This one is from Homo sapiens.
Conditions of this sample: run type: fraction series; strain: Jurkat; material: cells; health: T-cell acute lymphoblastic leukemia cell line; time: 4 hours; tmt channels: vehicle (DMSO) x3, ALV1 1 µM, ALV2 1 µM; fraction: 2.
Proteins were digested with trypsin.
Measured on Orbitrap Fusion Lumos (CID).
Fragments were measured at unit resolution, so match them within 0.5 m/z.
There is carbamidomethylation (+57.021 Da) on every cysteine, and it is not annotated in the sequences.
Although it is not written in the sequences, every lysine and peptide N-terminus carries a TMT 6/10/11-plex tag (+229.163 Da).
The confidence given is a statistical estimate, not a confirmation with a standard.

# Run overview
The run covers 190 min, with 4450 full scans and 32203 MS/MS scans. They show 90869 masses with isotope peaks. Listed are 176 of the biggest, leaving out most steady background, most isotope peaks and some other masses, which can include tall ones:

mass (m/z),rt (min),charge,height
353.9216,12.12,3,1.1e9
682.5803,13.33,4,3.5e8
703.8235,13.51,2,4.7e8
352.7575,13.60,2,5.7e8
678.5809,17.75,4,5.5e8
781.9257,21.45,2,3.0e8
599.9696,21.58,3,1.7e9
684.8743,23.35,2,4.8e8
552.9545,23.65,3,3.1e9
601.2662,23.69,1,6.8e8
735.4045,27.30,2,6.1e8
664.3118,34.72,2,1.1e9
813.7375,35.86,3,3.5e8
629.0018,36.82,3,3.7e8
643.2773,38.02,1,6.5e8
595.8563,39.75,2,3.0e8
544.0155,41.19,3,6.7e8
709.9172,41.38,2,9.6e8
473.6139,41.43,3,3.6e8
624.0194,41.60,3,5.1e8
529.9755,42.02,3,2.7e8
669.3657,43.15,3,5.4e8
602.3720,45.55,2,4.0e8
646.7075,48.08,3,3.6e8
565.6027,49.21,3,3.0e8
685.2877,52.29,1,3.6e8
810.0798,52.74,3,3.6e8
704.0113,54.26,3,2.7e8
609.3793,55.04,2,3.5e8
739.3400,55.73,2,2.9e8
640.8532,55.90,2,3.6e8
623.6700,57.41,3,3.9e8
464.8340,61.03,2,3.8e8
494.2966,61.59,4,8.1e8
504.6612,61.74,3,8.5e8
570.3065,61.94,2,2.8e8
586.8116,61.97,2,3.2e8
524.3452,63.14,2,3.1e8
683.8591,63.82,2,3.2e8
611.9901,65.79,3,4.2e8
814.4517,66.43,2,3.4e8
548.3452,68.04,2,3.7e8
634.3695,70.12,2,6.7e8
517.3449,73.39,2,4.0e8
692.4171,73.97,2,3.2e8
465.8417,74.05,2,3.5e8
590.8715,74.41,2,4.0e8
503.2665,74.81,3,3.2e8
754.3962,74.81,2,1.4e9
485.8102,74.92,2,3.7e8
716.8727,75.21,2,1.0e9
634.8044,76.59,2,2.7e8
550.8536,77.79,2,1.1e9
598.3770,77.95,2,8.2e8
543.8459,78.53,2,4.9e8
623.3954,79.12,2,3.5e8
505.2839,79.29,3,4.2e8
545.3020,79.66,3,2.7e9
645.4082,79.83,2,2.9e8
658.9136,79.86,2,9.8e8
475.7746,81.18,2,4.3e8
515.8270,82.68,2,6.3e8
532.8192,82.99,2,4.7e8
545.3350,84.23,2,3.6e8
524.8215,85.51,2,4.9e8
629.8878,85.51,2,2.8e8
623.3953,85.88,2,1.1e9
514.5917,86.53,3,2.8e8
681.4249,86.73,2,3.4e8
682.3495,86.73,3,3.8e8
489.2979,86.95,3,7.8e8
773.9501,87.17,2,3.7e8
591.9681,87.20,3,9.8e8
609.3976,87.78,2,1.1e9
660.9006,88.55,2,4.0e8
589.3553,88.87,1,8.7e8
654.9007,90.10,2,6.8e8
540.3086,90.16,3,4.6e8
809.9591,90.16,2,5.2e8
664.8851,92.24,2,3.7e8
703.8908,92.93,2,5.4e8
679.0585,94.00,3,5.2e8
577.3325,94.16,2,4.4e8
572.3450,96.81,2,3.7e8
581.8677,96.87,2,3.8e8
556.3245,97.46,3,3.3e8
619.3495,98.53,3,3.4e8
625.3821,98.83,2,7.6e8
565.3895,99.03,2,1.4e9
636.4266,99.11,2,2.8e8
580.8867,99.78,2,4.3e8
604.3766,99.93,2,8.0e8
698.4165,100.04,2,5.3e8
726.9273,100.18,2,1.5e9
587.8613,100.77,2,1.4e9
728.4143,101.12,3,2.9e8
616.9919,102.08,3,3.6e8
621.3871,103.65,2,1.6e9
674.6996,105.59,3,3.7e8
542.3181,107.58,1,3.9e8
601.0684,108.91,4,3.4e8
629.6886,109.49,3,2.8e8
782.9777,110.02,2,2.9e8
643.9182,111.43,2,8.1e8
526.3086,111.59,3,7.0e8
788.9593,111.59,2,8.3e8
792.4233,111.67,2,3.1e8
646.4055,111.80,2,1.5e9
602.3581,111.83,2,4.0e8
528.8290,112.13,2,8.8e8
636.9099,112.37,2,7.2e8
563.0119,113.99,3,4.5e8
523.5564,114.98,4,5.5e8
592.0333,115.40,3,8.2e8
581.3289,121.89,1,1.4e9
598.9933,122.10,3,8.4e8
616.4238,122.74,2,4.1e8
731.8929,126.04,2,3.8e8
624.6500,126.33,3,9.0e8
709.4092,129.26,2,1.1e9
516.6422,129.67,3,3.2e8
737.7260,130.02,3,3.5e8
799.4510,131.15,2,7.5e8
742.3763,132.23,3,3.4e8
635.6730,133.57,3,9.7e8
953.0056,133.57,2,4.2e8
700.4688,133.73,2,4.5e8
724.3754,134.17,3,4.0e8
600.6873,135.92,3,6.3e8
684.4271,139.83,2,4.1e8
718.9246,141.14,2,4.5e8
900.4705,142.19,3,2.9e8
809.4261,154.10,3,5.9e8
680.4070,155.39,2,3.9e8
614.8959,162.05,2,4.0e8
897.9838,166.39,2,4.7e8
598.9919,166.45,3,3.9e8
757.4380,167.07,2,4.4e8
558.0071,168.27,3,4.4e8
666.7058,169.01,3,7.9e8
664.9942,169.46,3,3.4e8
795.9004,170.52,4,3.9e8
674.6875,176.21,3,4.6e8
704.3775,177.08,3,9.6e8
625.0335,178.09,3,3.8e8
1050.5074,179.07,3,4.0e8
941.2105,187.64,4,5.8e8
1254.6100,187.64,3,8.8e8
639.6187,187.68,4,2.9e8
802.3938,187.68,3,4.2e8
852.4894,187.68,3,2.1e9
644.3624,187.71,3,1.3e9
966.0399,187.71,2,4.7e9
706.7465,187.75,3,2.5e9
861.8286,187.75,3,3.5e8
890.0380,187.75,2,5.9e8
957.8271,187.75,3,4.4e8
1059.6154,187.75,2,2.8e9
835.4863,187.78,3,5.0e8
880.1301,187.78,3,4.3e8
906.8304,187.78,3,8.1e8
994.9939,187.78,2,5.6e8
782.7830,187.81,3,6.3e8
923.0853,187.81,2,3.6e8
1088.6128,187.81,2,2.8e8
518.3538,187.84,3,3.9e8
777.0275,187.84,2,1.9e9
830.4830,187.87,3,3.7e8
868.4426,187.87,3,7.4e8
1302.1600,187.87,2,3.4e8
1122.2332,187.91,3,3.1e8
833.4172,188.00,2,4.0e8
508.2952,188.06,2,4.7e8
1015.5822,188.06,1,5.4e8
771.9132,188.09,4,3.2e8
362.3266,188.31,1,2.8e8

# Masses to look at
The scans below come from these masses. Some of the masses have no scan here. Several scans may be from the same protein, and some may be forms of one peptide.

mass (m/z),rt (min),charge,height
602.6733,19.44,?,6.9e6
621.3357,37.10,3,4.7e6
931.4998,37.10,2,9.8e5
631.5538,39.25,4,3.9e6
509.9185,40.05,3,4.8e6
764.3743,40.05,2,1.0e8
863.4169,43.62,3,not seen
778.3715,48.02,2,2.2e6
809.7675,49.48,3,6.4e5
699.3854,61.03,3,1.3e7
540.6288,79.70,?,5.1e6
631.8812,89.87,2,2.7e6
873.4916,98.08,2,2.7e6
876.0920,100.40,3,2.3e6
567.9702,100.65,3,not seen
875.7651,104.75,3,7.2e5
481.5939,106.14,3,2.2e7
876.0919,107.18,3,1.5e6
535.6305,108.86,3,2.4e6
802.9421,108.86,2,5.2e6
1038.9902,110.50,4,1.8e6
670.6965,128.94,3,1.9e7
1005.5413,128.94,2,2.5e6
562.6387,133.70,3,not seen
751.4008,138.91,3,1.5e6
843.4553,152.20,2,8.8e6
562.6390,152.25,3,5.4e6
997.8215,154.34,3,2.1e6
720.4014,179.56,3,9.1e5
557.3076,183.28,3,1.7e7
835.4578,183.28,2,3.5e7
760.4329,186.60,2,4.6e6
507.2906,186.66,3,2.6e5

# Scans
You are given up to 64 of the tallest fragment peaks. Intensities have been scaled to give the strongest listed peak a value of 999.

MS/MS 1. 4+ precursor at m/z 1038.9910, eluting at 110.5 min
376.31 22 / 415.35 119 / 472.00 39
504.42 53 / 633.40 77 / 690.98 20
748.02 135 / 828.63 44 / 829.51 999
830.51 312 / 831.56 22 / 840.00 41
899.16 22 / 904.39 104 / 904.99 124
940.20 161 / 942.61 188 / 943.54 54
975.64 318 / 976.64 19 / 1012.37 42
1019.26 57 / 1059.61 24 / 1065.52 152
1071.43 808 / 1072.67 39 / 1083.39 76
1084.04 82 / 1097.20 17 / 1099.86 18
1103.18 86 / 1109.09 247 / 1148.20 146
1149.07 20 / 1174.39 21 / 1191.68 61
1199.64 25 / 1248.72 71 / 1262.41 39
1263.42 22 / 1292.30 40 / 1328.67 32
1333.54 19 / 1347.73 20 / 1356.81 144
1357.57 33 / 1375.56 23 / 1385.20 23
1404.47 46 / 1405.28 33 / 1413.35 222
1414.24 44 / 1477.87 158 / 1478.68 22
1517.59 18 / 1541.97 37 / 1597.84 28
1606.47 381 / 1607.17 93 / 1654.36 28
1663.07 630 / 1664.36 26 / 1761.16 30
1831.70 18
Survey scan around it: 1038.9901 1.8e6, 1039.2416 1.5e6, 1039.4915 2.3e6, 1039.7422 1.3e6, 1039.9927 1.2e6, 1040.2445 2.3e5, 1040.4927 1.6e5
Ranked matches:
* NGFPHPEPDCNPSEAASEESNSEIEQEIPVEQK: 0.99
Protein: Nucleolar RNA helicase 2 (DDX21, Q9NR30)
Ions assigned:
y1 376.31
y5++ 415.35
y6++ 472.00
y2 504.42
y3 633.40
b10++ 690.98
b11++ 748.02
y5 829.51
y5 isotope 830.51
b13++ 840.00
b14++ 904.39
b15++ 940.20
y6 942.61
y6 isotope 943.54
b16++ 975.64
b17++ 1019.26
y7 1071.43
b18++ 1083.39
b19++ 1148.20
b20++ 1191.68
y8 1199.64
b21++ 1248.72
b22++ 1292.30
y9 1328.67
b23-H2O++ 1347.73
b23++ 1356.81
b24++ 1413.35
b25++ 1477.87
b26++ 1541.97
b27++ 1606.47
b28++ 1663.07

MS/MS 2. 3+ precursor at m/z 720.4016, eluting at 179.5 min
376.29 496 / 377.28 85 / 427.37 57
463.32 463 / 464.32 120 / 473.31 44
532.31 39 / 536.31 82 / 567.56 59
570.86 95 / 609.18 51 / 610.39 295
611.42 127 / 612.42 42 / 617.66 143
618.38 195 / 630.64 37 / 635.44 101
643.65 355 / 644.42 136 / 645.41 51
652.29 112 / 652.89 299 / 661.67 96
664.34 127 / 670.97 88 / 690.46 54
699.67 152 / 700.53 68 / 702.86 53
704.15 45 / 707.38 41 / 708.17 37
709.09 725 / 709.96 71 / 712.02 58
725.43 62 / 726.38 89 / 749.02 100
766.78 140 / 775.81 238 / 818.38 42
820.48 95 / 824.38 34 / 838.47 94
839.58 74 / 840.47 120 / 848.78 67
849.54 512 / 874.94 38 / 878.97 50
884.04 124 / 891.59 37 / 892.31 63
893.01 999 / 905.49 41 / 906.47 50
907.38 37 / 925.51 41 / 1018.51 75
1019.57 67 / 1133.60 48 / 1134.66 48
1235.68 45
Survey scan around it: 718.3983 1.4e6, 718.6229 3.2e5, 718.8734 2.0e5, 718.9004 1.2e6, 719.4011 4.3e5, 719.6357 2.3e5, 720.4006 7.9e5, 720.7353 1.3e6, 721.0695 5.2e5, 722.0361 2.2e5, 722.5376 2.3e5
Ranked matches:
* ITSLSSSLDTSLDFSK: 0.99
Protein: UV radiation resistance-associated gene protein (UVRAG, Q9P2Y5)
Ions assigned:
y1 376.29
y1 isotope 377.28
y2 463.32
y2 isotope 464.32
b9++ 567.56
y3 610.39
y3 isotope 611.42
b10++ 617.66
b11-H2O++ 652.29
b11++ 661.67
y4-H2O 707.38
b12-H2O++ 709.09
y4 725.43
b13++ 775.81
b6 818.38
y5-H2O 820.48
y5 838.47
b7 905.49
y6 925.51
b8 1018.51
b9 1133.60

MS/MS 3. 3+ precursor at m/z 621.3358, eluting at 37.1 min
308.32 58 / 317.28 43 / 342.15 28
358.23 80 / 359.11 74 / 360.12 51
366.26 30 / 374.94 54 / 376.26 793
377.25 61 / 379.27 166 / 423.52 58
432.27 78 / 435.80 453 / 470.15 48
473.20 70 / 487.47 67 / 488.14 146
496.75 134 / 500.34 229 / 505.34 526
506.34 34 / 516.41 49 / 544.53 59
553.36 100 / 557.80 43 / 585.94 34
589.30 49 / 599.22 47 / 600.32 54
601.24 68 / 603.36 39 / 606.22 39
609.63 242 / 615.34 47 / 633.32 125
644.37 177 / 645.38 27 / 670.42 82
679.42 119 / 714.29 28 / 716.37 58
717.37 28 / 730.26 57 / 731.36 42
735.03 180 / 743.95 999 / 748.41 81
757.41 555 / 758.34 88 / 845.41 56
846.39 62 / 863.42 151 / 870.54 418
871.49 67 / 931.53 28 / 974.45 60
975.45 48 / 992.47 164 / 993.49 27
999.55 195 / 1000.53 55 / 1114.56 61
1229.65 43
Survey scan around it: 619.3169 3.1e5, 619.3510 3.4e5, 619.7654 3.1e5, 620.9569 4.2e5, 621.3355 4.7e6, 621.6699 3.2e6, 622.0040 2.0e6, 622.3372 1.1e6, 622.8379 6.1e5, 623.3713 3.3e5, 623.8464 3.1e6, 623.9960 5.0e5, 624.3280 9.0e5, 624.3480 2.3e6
Ranked matches:
* QTGQIIEDDQEK: 0.99
Protein: Coiled-coil domain-containing protein 82 (CCDC82, Q8N4S0)
Ions assigned:
y3++ 317.28
y1 376.26
y1 isotope 377.25
b5++ 379.27
y5++ 432.27
b6++ 435.80
y6++ 496.75
b7++ 500.34
y2 505.34
y2 isotope 506.34
b3 516.41
y7++ 553.36
b8++ 557.80
y8++ 609.63
y3 633.32
b4 644.37
b4 isotope 645.38
b10-H2O++ 670.42
b10++ 679.42
b11-H2O++ 735.03
b11++ 743.95
y4 748.41
b5 757.41
b5 isotope 758.34
y5-H2O 845.41
y5-NH3 846.39
y5 863.42
b6 870.54
b6 isotope 871.49
y6-H2O 974.45
y6 992.47
y6 isotope 993.49
b7 999.55
b7 isotope 1000.53
b8 1114.56
b9 1229.65

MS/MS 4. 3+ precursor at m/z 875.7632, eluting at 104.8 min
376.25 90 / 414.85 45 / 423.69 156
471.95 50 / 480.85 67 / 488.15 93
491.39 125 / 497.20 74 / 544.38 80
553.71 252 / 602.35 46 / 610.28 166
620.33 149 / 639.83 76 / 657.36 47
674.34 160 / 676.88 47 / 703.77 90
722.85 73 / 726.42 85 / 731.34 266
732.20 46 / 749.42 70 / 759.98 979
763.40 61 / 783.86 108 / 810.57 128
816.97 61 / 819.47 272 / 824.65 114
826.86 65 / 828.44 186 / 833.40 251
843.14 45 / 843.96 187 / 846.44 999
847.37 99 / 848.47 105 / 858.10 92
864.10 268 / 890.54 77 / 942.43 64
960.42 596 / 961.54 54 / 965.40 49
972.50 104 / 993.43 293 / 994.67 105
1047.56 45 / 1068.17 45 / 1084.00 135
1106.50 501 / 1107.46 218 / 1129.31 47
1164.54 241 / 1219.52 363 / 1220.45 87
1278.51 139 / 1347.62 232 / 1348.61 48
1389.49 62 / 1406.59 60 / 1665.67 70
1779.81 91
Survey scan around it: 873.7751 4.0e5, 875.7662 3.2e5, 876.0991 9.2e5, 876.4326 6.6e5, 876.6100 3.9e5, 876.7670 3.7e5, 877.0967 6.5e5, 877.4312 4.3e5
Ranked matches:
* M(ox)EEQTEILQNGFNPEEDK: 0.99
Protein: Nucleolar protein 11 (NOL11, Q9H8H0)
Ions assigned:
y1 376.25
y5++ 423.69
y6++ 480.85
y2 491.39
b6++ 497.20
b7++ 553.71
y3-H2O 602.35
b8++ 610.28
y3 620.33
y9++ 639.83
b9++ 674.34
y10++ 703.77
b10++ or y4-H2O 731.34
y4 749.42
b11++ 759.98
b4 763.40
y12++ 816.97
b12-H2O++ 824.65
y5-H2O 828.44
b12++ 833.40
y5 846.44
b13++ 890.54
y6-H2O 942.43
y6 960.42
y6 isotope 961.54
a6 965.40
b6 993.43
b16++ 1068.17
b7 1106.50
y8 1164.54
b8 1219.52
b8 isotope 1220.45
y9 1278.51
b9 1347.62
b9 isotope 1348.61
y10 1406.59
b12 1665.67
b13 1779.81

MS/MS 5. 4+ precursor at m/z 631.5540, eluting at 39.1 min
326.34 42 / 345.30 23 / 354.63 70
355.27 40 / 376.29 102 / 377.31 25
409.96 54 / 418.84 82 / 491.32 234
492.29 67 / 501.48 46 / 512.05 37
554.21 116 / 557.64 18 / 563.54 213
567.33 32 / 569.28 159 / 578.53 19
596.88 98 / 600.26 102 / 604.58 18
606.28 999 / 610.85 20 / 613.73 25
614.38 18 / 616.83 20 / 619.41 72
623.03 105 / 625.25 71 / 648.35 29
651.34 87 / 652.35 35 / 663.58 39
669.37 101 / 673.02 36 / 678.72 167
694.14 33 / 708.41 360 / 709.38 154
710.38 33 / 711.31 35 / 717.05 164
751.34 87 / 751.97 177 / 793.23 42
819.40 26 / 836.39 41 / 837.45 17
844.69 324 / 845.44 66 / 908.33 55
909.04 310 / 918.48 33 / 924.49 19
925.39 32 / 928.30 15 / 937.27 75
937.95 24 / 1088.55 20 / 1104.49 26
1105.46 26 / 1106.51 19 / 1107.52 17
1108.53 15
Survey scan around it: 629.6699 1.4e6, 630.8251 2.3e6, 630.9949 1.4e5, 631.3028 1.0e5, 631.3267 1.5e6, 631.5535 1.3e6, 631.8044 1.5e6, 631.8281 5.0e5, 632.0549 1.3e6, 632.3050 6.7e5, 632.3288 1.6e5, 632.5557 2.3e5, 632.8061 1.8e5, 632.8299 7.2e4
Ranked matches:
* THTGERPFACDWQGCDK: 0.99
Protein: Krueppel-like factor 16 (KLF16, Q9BXK1)
Ions assigned:
y1 376.29
y1 isotope 377.31
y5++ 418.84
y2 491.32
y2 isotope 492.29
b12+++ 563.54
b13+++ 606.28
y3 651.34
y3 isotope 652.35
y4 708.41
y4 isotope 709.38
b16+++ 717.05
b11++ 751.34
y5-NH3 819.40
y5 836.39
y5 isotope 837.45
b12++ 844.69

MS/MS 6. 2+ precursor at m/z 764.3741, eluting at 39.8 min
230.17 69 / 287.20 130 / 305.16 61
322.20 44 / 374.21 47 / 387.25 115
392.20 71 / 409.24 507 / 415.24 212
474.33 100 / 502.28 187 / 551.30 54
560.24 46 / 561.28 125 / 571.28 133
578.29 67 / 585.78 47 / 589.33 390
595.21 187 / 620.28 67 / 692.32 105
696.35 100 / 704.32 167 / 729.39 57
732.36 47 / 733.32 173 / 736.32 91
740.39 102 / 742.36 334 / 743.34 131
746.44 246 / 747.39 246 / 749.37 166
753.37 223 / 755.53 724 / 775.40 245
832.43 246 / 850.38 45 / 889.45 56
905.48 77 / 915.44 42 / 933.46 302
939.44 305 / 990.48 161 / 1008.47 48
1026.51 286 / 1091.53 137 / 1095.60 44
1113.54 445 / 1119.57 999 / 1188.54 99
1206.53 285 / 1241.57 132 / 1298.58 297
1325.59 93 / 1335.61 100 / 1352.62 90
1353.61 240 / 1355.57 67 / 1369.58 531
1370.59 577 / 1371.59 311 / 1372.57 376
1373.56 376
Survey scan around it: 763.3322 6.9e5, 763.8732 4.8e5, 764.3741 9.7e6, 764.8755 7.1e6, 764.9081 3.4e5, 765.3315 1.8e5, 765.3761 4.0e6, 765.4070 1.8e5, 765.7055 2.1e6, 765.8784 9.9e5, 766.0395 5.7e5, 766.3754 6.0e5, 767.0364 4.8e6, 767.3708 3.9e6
Ranked matches:
* GQSSWGTGESFR: 0.99
Protein: Lamin-B2 (LMNB2, Q03252)
Ions assigned:
b1 287.20
y2-NH3 305.16
y2 322.20
a2 387.25
y3-NH3 392.20
y3 409.24
b2 415.24
a3 474.33
b3 502.28
a4 561.28
b4-H2O 571.28
y5-NH3 578.29
b4 589.33
y5 595.21
y6 696.35
y7-NH3 736.32
a5 747.39
y7 753.37
precursor-H2O++ 755.53
b5 775.40
b6 832.43
a7 905.48
b7-H2O 915.44
b7 933.46
y8 939.44
b8 990.48
y9-H2O 1008.47
y9 1026.51
a9 1091.53
y10-H2O 1095.60
y10 1113.54
b9 1119.57
b10-H2O 1188.54
b10 1206.53
y11 1241.57
a11 1325.59
b11-H2O 1335.61
b11 1353.61

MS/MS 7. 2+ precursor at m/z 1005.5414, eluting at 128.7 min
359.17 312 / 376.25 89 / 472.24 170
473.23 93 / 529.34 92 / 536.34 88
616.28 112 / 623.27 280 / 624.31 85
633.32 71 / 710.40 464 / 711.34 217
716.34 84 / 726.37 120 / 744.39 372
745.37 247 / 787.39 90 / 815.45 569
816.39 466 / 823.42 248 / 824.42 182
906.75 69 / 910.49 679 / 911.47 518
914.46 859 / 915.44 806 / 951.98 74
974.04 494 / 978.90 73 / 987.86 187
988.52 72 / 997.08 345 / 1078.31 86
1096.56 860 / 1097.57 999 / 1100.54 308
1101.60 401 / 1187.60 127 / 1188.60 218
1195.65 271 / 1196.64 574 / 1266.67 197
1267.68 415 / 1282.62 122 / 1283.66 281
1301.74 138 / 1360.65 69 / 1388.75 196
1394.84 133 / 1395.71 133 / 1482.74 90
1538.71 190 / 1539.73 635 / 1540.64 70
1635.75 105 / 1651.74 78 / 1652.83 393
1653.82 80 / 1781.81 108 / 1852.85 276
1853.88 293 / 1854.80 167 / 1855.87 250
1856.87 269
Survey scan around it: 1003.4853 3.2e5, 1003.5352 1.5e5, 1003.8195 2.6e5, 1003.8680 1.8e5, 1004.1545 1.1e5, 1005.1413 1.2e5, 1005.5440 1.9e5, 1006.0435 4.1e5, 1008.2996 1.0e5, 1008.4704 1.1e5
Ranked matches:
* EIGSQAVWSLSSCK: 0.99
Protein: Anaphase-promoting complex subunit 10 (ANAPC10, Q9UM13)
Ions assigned:
b1 359.17
y1 376.25
b2 472.24
b3 529.34
y2 536.34
b4 616.28
y3 623.27
y3 isotope 624.31
y4 710.40
y4 isotope 711.34
a5 716.34
b5-H2O 726.37
b5 744.39
a6 787.39
b6 815.45
y5 823.42
y6 910.49
b7 914.46
y7 1096.56
b8 1100.54
b9 1187.60
y8 1195.65
y9 1266.67
b10-H2O 1282.62
b10-NH3 1283.66
y10 1394.84
y10 isotope 1395.71
y12 1538.71
y13 1651.74

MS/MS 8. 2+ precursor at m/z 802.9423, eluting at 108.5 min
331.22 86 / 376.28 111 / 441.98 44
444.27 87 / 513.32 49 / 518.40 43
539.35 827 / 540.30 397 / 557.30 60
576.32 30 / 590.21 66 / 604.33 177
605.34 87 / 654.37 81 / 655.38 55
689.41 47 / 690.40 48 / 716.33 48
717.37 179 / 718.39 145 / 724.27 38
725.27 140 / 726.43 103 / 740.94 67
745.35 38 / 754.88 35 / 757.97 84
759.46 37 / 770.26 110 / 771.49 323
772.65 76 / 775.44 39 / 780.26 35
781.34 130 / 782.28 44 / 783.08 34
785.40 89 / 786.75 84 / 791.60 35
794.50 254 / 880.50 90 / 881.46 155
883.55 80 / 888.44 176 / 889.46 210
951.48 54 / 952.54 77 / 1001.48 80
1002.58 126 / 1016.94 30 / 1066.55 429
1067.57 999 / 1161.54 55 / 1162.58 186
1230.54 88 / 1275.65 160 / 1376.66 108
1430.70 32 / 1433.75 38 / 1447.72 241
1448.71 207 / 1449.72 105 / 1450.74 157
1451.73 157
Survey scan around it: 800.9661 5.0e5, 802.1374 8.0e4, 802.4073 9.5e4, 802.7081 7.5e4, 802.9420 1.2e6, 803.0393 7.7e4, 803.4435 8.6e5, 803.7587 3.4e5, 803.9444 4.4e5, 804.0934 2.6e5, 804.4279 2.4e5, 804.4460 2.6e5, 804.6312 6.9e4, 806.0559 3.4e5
Ranked matches:
* TLCIYADYK: 0.99
Protein: Anaphase-promoting complex subunit 10 (ANAPC10, Q9UM13)
Ions assigned:
b1 331.22
y1 376.28
b2 444.27
y2 539.35
y2 isotope 540.30
a3 576.32
b3 604.33
b3 isotope 605.34
y3 654.37
a4 689.41
b4 717.37
y4 725.27
b5 880.50
y5 888.44
b6 951.48
y6 1001.48
b7 1066.55
y7 1161.54

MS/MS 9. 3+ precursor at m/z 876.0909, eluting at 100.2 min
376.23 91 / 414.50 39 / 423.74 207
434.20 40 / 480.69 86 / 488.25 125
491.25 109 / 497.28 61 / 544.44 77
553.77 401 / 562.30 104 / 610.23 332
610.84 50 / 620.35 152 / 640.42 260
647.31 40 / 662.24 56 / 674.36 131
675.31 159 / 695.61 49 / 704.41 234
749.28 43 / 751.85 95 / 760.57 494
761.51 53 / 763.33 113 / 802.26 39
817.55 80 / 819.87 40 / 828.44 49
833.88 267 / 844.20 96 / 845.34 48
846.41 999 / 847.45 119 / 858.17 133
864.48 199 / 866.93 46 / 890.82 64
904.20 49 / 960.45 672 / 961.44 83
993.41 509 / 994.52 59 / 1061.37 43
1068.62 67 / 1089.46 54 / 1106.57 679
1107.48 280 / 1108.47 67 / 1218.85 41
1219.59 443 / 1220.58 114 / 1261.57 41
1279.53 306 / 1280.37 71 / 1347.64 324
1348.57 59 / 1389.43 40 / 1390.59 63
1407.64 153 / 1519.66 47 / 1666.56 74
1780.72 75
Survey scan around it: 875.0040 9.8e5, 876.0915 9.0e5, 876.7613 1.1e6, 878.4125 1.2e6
Compared with scan 4, this peptide measures about 0.98 Da heavier. The peaks in common include scan 4's y1, y2, y3, y4, y5, y5++, y6 and y6++.
Ranked matches:
* M(ox)EEQTEILQN(deam)GFNPEEDK: 0.95
Protein: Nucleolar protein 11 (NOL11, Q9H8H0)
Ions assigned:
y1 376.23
y5++ 423.74
y6++ 480.69
b2-H2O 488.25
y2 491.25
b7++ 553.77
b8++ 610.23
y3 620.35
y9++ 640.42
b9++ 674.36
y10++ 704.41
y4 749.28
b11++ 760.57
b4 763.33
y12++ 817.55
y5-H2O 828.44
b12++ 833.88
y5 846.41
y5 isotope 847.45
b5 864.48
b13++ 890.82
y6 960.45
y6 isotope 961.44
b6 993.41
b6 isotope 994.52
b16++ 1068.62
b7 1106.57
y7 1107.48
y7 isotope 1108.47
b8 1219.59
b8 isotope 1220.58
y9-H2O 1261.57
y9 1279.53
y9 isotope 1280.37
b9 1347.64
b9 isotope 1348.57
y10-NH3 1390.59
y10 1407.64
b11 1519.66
b13 1780.72

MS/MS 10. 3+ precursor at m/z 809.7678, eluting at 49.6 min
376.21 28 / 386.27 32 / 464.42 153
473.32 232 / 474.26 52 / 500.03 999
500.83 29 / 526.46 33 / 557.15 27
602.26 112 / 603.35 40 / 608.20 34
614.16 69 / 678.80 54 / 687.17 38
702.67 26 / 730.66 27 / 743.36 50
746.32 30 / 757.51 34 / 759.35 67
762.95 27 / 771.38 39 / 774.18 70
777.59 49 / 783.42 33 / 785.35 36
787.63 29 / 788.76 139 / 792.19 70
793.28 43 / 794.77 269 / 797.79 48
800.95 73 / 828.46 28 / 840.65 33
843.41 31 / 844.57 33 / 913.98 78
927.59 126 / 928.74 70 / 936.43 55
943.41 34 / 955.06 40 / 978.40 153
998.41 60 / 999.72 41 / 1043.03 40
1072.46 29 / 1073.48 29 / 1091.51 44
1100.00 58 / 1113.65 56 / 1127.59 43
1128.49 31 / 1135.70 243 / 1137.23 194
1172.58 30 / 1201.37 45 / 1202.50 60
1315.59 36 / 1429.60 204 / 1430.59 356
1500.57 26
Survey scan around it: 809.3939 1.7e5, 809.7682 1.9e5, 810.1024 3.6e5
Ranked matches:
* NEEPS(fo)EEEIDAPKPK: 0.85
Protein: Nucleolar RNA helicase 2 (DDX21, Q9NR30)
Ions assigned:
y1 376.21
y4++ 464.42
y2 473.32
y2 isotope 474.26
y5++ 500.03
b3 602.26
b3 isotope 603.35
y4 927.59
y4 isotope 928.74
b6 943.41
y13++ or b13++ 978.40
b7 1072.46
y6 1113.65
b10 1429.60
b11 1500.57

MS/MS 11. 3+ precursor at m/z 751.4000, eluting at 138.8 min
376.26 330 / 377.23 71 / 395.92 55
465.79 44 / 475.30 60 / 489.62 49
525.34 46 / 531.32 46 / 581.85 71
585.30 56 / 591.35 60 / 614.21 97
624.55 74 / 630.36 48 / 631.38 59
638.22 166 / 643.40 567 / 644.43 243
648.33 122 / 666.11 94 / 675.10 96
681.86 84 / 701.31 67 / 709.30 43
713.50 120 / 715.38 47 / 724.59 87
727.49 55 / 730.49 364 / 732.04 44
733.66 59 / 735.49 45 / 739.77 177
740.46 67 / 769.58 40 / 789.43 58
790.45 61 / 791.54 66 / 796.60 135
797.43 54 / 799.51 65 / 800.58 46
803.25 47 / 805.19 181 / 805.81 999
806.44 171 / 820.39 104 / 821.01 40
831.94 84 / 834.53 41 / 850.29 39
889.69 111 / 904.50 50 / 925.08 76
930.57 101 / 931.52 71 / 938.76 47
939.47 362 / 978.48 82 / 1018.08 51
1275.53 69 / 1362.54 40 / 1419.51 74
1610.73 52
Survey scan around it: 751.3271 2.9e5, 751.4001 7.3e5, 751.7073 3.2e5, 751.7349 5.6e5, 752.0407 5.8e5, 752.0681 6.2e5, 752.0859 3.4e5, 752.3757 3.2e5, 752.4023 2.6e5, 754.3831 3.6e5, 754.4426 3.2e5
Ranked matches:
* GQAVTLMMDATNM(ox)PAVK: 0.99
Protein: Squalene synthase (FDFT1, P37268)
Ions assigned:
y1 376.26
y1 isotope 377.23
y5++ 395.92
y2 475.30
b8++ 531.32
b4 585.30
b10++ 624.55
y4 643.40
y4 isotope 644.43
b11-H2O++ 666.11
b11++ 675.10
y11++ 727.49
b12++ 732.04
y5 790.45
b13-H2O++ 796.60
b6 799.51
b13++ 805.81
y13++ 834.53
b15++ 889.69
y6 904.50
b7 930.57
b7 isotope 931.52

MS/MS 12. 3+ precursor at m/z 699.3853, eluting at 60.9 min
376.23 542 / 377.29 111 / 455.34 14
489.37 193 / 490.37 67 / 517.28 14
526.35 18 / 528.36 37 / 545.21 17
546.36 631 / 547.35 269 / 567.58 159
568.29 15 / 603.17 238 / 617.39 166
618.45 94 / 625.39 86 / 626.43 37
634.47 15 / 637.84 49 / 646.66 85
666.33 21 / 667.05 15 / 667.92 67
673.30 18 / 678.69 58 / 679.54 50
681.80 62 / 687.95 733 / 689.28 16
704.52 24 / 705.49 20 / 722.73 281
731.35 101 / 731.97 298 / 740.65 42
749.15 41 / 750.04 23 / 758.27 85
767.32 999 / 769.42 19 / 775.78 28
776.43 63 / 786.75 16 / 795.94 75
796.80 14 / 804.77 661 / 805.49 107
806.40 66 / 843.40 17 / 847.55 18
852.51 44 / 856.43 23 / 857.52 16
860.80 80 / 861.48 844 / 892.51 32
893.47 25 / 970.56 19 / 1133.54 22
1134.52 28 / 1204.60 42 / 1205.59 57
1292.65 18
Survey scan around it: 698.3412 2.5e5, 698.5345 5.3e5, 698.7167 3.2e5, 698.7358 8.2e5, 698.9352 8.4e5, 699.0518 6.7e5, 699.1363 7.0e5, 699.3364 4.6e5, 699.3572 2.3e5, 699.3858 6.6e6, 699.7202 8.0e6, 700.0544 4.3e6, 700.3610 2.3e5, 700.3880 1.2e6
Ranked matches:
* PQAVGSSNYASTSAGLK: 0.99
Protein: BRISC complex subunit Abraxas 2 (ABRAXAS2, Q15018)
Ions assigned:
y1 376.23
y1 isotope 377.29
y2 489.37
y2 isotope 490.37
b3 526.35
y3-H2O 528.36
y3 546.36
y3 isotope 547.35
b9++ 567.58
b10++ 603.17
y4 617.39
b4 625.39
b4 isotope 626.43
b11++ 646.66
b12-H2O++ 687.95
y5 704.52
b13-H2O++ 731.35
b14-H2O++ 767.32
b6 769.42
b14++ 775.78
b15++ 804.77
y6 805.49
y6 isotope 806.40
b7 856.43
y7 892.51
b8 970.56
b9 1133.54
b10 1204.60

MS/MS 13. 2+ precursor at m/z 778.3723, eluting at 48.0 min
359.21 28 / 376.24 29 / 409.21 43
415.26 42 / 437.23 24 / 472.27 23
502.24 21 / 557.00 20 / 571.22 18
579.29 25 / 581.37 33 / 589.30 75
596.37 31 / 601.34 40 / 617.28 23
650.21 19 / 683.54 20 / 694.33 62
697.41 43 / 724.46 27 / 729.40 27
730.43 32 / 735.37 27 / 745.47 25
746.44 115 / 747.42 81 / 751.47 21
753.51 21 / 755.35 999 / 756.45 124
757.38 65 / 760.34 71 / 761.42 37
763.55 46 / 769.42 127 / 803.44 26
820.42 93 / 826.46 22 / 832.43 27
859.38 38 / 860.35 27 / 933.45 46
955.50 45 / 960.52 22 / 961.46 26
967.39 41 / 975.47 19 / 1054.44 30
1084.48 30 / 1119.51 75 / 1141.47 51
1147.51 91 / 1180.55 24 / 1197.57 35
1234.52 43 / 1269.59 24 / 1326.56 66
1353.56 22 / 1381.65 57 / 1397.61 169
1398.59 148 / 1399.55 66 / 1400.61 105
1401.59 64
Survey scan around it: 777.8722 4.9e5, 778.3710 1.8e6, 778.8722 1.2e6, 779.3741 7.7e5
Ranked matches:
* GQSSWGTGES(fo)FR: 0.20
* GQSSWGT(fo)GESFR: 0.10
Positional isomers that this scan does not fully resolve.
Protein: Lamin-B2 (LMNB2, Q03252), if the peptide is right
Ions assigned (first sequence):
b2 415.26
y3 437.23
b3 502.24
b4-H2O 571.22
b4 589.30
y6 724.46
precursor-H2O++ 769.42
b6 832.43
b7 933.45
y8 967.39
y9 1054.44
b9 1119.51
y10 1141.47
b10 1234.52
y11 1269.59
b11 1381.65

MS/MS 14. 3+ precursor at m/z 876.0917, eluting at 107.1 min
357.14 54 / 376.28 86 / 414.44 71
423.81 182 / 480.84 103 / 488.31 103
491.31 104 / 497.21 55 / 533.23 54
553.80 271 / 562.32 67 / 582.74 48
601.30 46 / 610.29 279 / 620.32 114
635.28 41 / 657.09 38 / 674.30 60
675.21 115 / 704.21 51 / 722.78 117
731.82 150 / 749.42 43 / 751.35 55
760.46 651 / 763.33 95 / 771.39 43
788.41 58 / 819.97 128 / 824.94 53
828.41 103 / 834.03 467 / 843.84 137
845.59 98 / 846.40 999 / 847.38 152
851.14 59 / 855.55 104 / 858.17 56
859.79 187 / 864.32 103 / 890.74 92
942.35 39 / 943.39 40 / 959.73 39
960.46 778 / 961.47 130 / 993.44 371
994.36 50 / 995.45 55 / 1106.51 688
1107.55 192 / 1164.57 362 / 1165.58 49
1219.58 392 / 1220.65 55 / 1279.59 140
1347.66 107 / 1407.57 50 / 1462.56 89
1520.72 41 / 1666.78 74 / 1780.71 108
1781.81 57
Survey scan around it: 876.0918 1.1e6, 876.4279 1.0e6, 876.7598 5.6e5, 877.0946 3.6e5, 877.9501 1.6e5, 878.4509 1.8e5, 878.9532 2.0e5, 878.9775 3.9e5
Same precursor as scan 9, but 7 min later. Shared peaks include scan 9's y5, y5++, y6, y6++, y7, y9, y10 and y10++.
Ranked matches:
* M(ox)EEQTEILQN(deam)GFNPEEDK: 0.99
Protein: Nucleolar protein 11 (NOL11, Q9H8H0)
Ions assigned:
y1 376.28
y5++ 423.81
y6++ 480.84
y2 491.31
b6++ 497.21
b7++ 553.80
y8++ 582.74
b8++ 610.29
y3 620.32
b3 635.28
b9++ 674.30
y10++ 704.21
b10-H2O++ 722.78
b10++ 731.82
y4 749.42
b11-H2O++ 751.35
b11++ 760.46
b4 763.33
b12-H2O++ 824.94
y5-H2O 828.41
b12++ 834.03
y5 846.40
b5 864.32
b13++ 890.74
y6-NH3 943.39
y6 960.46
y6 isotope 961.47
b6 993.44
b6 isotope 994.36
b7 1106.51
y7 1107.55
y8 1164.57
y8 isotope 1165.58
b8 1219.58
b8 isotope 1220.65
y9 1279.59
b9 1347.66
y10 1407.57
b10 1462.56
y11 1520.72
b12 1666.78
b13 1780.71
b13 isotope 1781.81

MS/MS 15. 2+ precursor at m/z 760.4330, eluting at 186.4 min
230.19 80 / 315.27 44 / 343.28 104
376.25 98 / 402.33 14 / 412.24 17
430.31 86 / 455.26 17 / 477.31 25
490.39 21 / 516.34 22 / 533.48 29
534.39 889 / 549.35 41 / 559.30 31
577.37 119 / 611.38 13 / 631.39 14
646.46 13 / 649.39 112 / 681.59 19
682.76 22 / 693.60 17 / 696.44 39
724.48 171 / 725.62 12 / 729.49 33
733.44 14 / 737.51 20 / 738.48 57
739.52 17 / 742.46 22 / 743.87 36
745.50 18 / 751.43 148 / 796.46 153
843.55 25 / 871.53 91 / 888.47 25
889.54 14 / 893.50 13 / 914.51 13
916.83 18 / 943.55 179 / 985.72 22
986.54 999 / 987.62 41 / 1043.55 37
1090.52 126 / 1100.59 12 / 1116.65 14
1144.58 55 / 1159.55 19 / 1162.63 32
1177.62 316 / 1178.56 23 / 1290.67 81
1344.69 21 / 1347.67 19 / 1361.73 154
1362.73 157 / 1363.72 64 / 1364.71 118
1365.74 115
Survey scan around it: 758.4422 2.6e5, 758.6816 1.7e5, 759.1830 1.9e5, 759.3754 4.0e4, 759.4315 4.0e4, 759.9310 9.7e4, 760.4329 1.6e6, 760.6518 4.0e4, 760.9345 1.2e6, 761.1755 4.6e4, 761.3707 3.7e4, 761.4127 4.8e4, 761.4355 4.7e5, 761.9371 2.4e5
Ranked matches:
* LSFFFDGTK: 0.99
Protein: NFATC2-interacting protein (NFATC2IP, Q8NCF5)
Ions assigned:
a1 315.27
b1 343.28
y1 376.25
a2 402.33
b2 430.31
y2 477.31
y3-H2O 516.34
y3 534.39
a3 549.35
b3-H2O 559.30
b3 577.37
y4-H2O 631.39
y4 649.39
a4 696.44
b4 724.48
b4 isotope 725.62
precursor-H2O++ 751.43
y5 796.46
a5 843.55
b5 871.53
y6 943.55
b6 986.54
b6 isotope 987.62
b7 1043.55
y7 1090.52
b8 1144.58
y8 1177.62
y8 isotope 1178.56

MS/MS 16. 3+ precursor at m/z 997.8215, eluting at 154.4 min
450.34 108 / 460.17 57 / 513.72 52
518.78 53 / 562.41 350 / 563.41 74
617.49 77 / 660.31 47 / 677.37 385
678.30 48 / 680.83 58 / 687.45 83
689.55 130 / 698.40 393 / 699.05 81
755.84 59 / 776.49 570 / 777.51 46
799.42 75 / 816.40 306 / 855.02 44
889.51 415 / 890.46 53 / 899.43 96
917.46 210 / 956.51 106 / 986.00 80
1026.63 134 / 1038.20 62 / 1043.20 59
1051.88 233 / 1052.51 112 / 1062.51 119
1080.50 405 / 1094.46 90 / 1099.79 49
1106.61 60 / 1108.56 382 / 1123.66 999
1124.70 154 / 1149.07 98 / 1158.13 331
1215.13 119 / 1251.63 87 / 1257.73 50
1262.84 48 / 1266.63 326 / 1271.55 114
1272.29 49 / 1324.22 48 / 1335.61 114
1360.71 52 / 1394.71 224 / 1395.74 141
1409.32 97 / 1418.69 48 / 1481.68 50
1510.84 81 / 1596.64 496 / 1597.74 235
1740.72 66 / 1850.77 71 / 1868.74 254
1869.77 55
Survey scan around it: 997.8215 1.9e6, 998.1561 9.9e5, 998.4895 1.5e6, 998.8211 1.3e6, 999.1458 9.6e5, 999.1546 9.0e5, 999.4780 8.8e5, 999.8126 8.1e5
Ranked matches:
* DDNLETYWQSDGSQPHLVNIQFR: 0.99
Protein: Anaphase-promoting complex subunit 10 (ANAPC10, Q9UM13)
Ions assigned:
y3 450.34
b2 460.17
y8++ 513.72
y9++ 562.41
y5-NH3 660.31
y5 677.37
y5 isotope 678.30
b4 687.45
y12-H2O++ 689.55
y12++ 698.40
y13++ 755.84
y6 776.49
y6 isotope 777.51
b5 816.40
y7 889.51
y7 isotope 890.46
b6-H2O 899.43
b6 917.46
y16++ 956.51
y8 1026.63
y17++ 1038.20
b16-H2O++ 1043.20
b16++ 1051.88
b7-H2O 1062.51
b7 1080.50
y9-NH3 1106.61
b17++ 1108.56
y9 1123.66
y9 isotope 1124.70
b18-H2O++ 1149.07
b18++ 1158.13
b19++ 1215.13
y10 1251.63
y21-H2O++ 1257.73
b20-H2O++ 1262.84
b8 or y21++ 1266.63
b20++ 1271.55
y22++ 1324.22
b21++ 1335.61
b9 1394.71
b22++ 1409.32
b10 1481.68
y13 1510.84
b11 1596.64
b13 1740.72
b14-H2O 1850.77
b14 1868.74
b14 isotope 1869.77

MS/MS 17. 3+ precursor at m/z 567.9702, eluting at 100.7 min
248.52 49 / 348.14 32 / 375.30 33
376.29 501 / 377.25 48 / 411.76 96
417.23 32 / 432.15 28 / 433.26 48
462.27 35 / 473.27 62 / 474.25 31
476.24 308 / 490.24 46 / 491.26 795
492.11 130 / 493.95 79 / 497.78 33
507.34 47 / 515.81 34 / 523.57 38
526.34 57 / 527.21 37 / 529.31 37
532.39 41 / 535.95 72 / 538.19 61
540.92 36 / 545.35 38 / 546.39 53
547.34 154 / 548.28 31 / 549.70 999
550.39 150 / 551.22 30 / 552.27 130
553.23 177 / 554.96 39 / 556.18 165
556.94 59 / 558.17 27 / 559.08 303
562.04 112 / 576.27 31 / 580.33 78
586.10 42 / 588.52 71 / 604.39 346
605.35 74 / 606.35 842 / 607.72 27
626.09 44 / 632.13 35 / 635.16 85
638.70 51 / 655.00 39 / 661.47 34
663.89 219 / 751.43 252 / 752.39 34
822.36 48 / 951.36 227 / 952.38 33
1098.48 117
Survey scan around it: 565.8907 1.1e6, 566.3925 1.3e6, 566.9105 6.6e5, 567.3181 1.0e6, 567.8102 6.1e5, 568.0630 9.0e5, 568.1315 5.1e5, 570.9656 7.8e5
Ranked matches:
* M(ox)GIGM(ox)AEFLDK: 0.99
Protein: Squalene synthase (FDFT1, P37268)
Ions assigned:
y1 376.29
b6++ 411.76
y2-H2O 473.27
y6++ or b7++ 476.24
y2 491.26
y2 isotope 492.11
b3-H2O 529.31
b3 547.34
b3 isotope 548.28
b8++ or y7++ 549.70
precursor-H2O+++ 562.04
y3 604.39
y3 isotope 605.35
b9++ 606.35
y9++ 635.16
y4 751.43
y4 isotope 752.39
b6 822.36
b7 951.36
b7 isotope 952.38
b8 or y7 1098.48

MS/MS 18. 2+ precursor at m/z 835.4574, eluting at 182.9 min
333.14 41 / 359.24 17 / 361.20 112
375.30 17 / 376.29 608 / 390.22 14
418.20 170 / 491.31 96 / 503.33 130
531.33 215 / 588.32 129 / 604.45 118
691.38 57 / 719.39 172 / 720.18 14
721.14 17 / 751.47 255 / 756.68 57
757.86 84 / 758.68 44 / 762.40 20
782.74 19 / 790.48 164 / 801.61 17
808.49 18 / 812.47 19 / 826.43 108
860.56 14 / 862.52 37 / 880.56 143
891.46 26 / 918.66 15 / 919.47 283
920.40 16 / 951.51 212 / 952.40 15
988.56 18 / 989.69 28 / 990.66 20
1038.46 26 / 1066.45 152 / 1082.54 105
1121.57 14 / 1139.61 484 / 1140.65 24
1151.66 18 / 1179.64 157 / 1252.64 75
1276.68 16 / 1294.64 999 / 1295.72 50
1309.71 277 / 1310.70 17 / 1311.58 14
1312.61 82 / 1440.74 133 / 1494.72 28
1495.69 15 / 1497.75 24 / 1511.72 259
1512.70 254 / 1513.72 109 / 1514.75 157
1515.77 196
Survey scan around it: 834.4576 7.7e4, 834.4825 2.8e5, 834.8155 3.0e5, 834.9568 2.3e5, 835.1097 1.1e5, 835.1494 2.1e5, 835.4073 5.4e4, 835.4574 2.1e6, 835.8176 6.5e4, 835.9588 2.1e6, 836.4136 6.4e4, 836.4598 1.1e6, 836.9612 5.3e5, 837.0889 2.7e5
Relative to scan 17, the neutral mass is about 31.99 Da lighter. Shared peaks include that scan's y1, y2, y3 and y4. Moved by the same mass: that scan's b6 to 790.48, b7 to 919.47.
Ranked matches:
* MGIGMAEFLDK: 0.99
Protein: Squalene synthase (FDFT1, P37268)
Ions assigned:
a1 333.14
b1 361.20
y1 376.29
a2 390.22
b2 418.20
y2 491.31
a3 503.33
b3 531.33
b4 588.32
y3 604.45
a5 691.38
b5 719.39
y4 751.47
a6 762.40
b6 790.48
precursor-H2O++ 826.43
y5-H2O 862.52
y5 880.56
a7 891.46
b7 919.47
b7 isotope 920.40
y6 951.51
y6 isotope 952.40
a8 1038.46
b8 1066.45
y7 1082.54
y8-H2O 1121.57
y8 1139.61
y8 isotope 1140.65
b9 1179.64
y9 1252.64
b10-H2O 1276.68
b10 1294.64
b10 isotope 1295.72
y10 1309.71
y10 isotope 1310.70

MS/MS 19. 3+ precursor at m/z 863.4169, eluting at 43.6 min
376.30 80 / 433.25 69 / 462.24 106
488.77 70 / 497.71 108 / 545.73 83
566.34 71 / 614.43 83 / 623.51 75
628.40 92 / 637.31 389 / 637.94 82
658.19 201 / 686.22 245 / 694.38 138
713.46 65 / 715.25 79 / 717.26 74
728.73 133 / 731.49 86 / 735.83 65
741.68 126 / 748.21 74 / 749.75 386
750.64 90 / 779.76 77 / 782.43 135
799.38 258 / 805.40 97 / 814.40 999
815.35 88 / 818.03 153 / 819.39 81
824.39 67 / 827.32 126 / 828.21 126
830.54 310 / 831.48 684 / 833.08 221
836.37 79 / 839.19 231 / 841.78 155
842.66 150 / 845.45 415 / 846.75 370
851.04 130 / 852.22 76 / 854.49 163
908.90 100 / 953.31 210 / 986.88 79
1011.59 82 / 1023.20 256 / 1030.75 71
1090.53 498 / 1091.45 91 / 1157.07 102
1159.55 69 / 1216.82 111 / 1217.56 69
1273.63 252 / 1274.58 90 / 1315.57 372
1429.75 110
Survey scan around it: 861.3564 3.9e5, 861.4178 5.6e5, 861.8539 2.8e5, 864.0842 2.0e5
Ranked matches:
* ASLN(deam)HSTAFNPQPQSQMQDTR: 0.65
* ASLNHSTAFN(deam)PQPQSQMQDTR: 0.05
Positional isomers that this scan does not fully resolve.
Protein: Runt-related transcription factor 1 (RUNX1, Q01196), if the peptide is right
Ions assigned (first sequence):
y7++ 433.25
y9++ 545.73
b10-H2O++ 628.40
b10++ 637.31
y11++ 658.19
b11++ 686.22
y12++ 715.25
b12++ 749.75
y13-H2O++ 779.76
y14++ 824.39
y17++ 986.88
y9 1090.53
y9 isotope 1091.45
b19++ 1157.07
b9 1159.55
b10 1273.63
b10 isotope 1274.58
y11 1315.57
y12 1429.75

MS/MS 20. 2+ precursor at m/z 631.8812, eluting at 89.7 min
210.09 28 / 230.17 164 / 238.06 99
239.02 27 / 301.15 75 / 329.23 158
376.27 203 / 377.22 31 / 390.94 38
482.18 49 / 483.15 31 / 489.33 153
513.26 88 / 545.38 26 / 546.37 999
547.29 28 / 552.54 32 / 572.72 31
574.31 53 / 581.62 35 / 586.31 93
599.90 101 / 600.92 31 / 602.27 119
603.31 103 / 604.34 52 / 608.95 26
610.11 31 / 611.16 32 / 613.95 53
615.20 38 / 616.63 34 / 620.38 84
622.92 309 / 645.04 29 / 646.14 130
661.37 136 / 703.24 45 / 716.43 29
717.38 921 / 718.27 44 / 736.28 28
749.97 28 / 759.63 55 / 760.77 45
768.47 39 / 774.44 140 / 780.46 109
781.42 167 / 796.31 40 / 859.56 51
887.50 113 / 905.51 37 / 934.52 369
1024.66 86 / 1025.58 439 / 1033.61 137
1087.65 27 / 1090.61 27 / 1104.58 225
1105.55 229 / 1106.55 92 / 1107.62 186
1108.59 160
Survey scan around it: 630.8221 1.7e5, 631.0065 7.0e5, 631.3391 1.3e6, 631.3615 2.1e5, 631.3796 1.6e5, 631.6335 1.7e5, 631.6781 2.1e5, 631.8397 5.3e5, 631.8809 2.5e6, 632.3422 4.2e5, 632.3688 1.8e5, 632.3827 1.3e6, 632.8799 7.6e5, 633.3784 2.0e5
Ranked matches:
* VCLDGLK: 0.99
Protein: UV radiation resistance-associated gene protein (UVRAG, Q9P2Y5)
Ions assigned:
a1 301.15
b1 329.23
y1 376.27
y1 isotope 377.22
y2 or b2 489.33
y3 546.37
y3 isotope 547.29
a3 574.31
b3 602.27
precursor-H2O++ 622.92
y4 661.37
b4 717.38
b4 isotope 718.27
y5 or b5 774.44
a6 859.56
b6 887.50
y6 934.52

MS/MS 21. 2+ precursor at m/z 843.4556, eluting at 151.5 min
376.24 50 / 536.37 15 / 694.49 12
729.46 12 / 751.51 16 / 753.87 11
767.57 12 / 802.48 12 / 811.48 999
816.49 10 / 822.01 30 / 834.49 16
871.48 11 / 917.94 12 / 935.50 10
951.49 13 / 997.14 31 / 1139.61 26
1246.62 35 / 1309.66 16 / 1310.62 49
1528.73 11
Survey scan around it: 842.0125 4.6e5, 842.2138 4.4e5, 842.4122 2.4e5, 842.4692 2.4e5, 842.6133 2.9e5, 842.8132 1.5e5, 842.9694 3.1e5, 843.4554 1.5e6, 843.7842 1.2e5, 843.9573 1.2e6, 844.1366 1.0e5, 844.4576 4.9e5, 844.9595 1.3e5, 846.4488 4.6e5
Compared with scan 17, this peptide measures about 15.99 Da lighter. Shared peaks include that scan's y1 and y4. Moved by the same mass: scan 17's b7 to 935.50.
Ranked matches:
* M(ox)GIGMAEFLDK: 0.90
Protein: Squalene synthase (FDFT1, P37268)
Ions assigned:
y1 376.24
y4 751.51
b7 935.50
y8 1139.61
b10 1310.62

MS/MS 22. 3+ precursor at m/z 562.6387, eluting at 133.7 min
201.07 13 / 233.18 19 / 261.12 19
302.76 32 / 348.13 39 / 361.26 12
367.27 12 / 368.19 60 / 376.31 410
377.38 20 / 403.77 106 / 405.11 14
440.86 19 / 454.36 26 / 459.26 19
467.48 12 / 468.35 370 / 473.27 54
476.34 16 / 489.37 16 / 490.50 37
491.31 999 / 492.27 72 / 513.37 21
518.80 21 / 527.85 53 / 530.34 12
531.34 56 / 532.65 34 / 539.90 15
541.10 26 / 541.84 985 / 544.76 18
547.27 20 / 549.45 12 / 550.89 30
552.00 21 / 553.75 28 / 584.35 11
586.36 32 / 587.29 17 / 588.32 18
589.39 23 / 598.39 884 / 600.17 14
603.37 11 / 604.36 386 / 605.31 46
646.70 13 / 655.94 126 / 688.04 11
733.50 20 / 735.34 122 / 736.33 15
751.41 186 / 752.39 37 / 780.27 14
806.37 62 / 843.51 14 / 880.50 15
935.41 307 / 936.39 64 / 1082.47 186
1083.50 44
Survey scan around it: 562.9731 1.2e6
The same neutral mass as scan 21, at another charge, but 18 min earlier. A modification may sit on another residue here, which would move the fragments between the two sites. The peaks in common include scan 21's b7, y1 and y4.
Ranked matches:
* MGIGM(ox)AEFLDK: 0.99
Protein: Squalene synthase (FDFT1, P37268)
Ions assigned:
y3++ 302.76
b5++ 368.19
y1 376.31
y1 isotope 377.38
b6++ 403.77
b7++ 468.35
y2-H2O 473.27
y2 491.31
y2 isotope 492.27
b3-H2O 513.37
b3 531.34
b8++ 541.84
y3-H2O 586.36
b9-H2O++ 589.39
b9++ 598.39
y3 604.36
y3 isotope 605.31
b10++ 655.94
y4-H2O 733.50
b5 735.34
b5 isotope 736.33
y4 751.41
y4 isotope 752.39
b6 806.37
y5 880.50
b7 935.41
b7 isotope 936.39
b8 1082.47
b8 isotope 1083.50

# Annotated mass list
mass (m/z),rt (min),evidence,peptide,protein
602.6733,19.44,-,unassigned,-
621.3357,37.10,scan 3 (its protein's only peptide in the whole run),QTGQIIEDDQEK,CCDC82 (rests on one peptide)
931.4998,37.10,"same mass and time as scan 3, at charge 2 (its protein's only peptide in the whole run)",QTGQIIEDDQEK,CCDC82 (rests on one peptide)
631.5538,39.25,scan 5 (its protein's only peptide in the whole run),THTGERPFACDWQGCDK,KLF16 (rests on one peptide)
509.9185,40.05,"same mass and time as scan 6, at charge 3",GQSSWGTGESFR,LMNB2
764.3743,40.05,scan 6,GQSSWGTGESFR,LMNB2
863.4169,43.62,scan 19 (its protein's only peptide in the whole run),ASLN(deam)HSTAFNPQPQSQMQDTR (uncertain),"RUNX1, if the peptide is right (rests on one peptide)"
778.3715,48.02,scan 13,GQSSWGTGES(fo)FR (only a guess),"LMNB2, if the peptide is right"
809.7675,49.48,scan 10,NEEPS(fo)EEEIDAPKPK,DDX21
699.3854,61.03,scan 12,PQAVGSSNYASTSAGLK,ABRAXAS2
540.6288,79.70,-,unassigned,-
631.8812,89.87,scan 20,VCLDGLK,UVRAG
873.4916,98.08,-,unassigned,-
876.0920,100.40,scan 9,M(ox)EEQTEILQN(deam)GFNPEEDK,NOL11
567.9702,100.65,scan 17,M(ox)GIGM(ox)AEFLDK,FDFT1
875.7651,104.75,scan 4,M(ox)EEQTEILQNGFNPEEDK,NOL11
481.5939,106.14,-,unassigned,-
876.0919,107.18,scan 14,M(ox)EEQTEILQN(deam)GFNPEEDK,NOL11
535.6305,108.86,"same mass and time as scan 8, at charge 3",TLCIYADYK,ANAPC10
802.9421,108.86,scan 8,TLCIYADYK,ANAPC10
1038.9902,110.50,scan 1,NGFPHPEPDCNPSEAASEESNSEIEQEIPVEQK,DDX21
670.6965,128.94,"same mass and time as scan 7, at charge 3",EIGSQAVWSLSSCK,ANAPC10
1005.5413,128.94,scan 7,EIGSQAVWSLSSCK,ANAPC10
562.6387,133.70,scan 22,MGIGM(ox)AEFLDK,FDFT1
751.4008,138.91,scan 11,GQAVTLMMDATNM(ox)PAVK,FDFT1
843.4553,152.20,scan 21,M(ox)GIGMAEFLDK,FDFT1
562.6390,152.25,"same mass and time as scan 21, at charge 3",M(ox)GIGMAEFLDK,FDFT1
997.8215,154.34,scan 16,DDNLETYWQSDGSQPHLVNIQFR,ANAPC10
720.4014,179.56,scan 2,ITSLSSSLDTSLDFSK,UVRAG
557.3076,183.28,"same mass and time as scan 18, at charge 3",MGIGMAEFLDK,FDFT1
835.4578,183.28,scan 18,MGIGMAEFLDK,FDFT1
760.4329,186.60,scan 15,LSFFFDGTK,NFATC2IP
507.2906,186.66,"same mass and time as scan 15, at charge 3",LSFFFDGTK,NFATC2IP

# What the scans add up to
- Scans 1 and 10: 2 peptides of Nucleolar RNA helicase 2 (DDX21, Q9NR30). These scans cover residues 117-131 and 152-184 of its 783 residues.
- Scans 2 and 20: 2 peptides of UV radiation resistance-associated gene protein (UVRAG, Q9P2Y5). These scans cover residues 133-139 and 544-559 of its 699 residues.
- Scans 7, 8 and 16: 3 peptides of Anaphase-promoting complex subunit 10 (ANAPC10, Q9UM13). These scans cover residues 24-37, 47-69 and 76-84 of its 185 residues.
- Scans 11, 17, 18, 21 and 22: 2 peptides of Squalene synthase (FDFT1, P37268). These scans cover residues 150-160 and 319-335 of its 417 residues.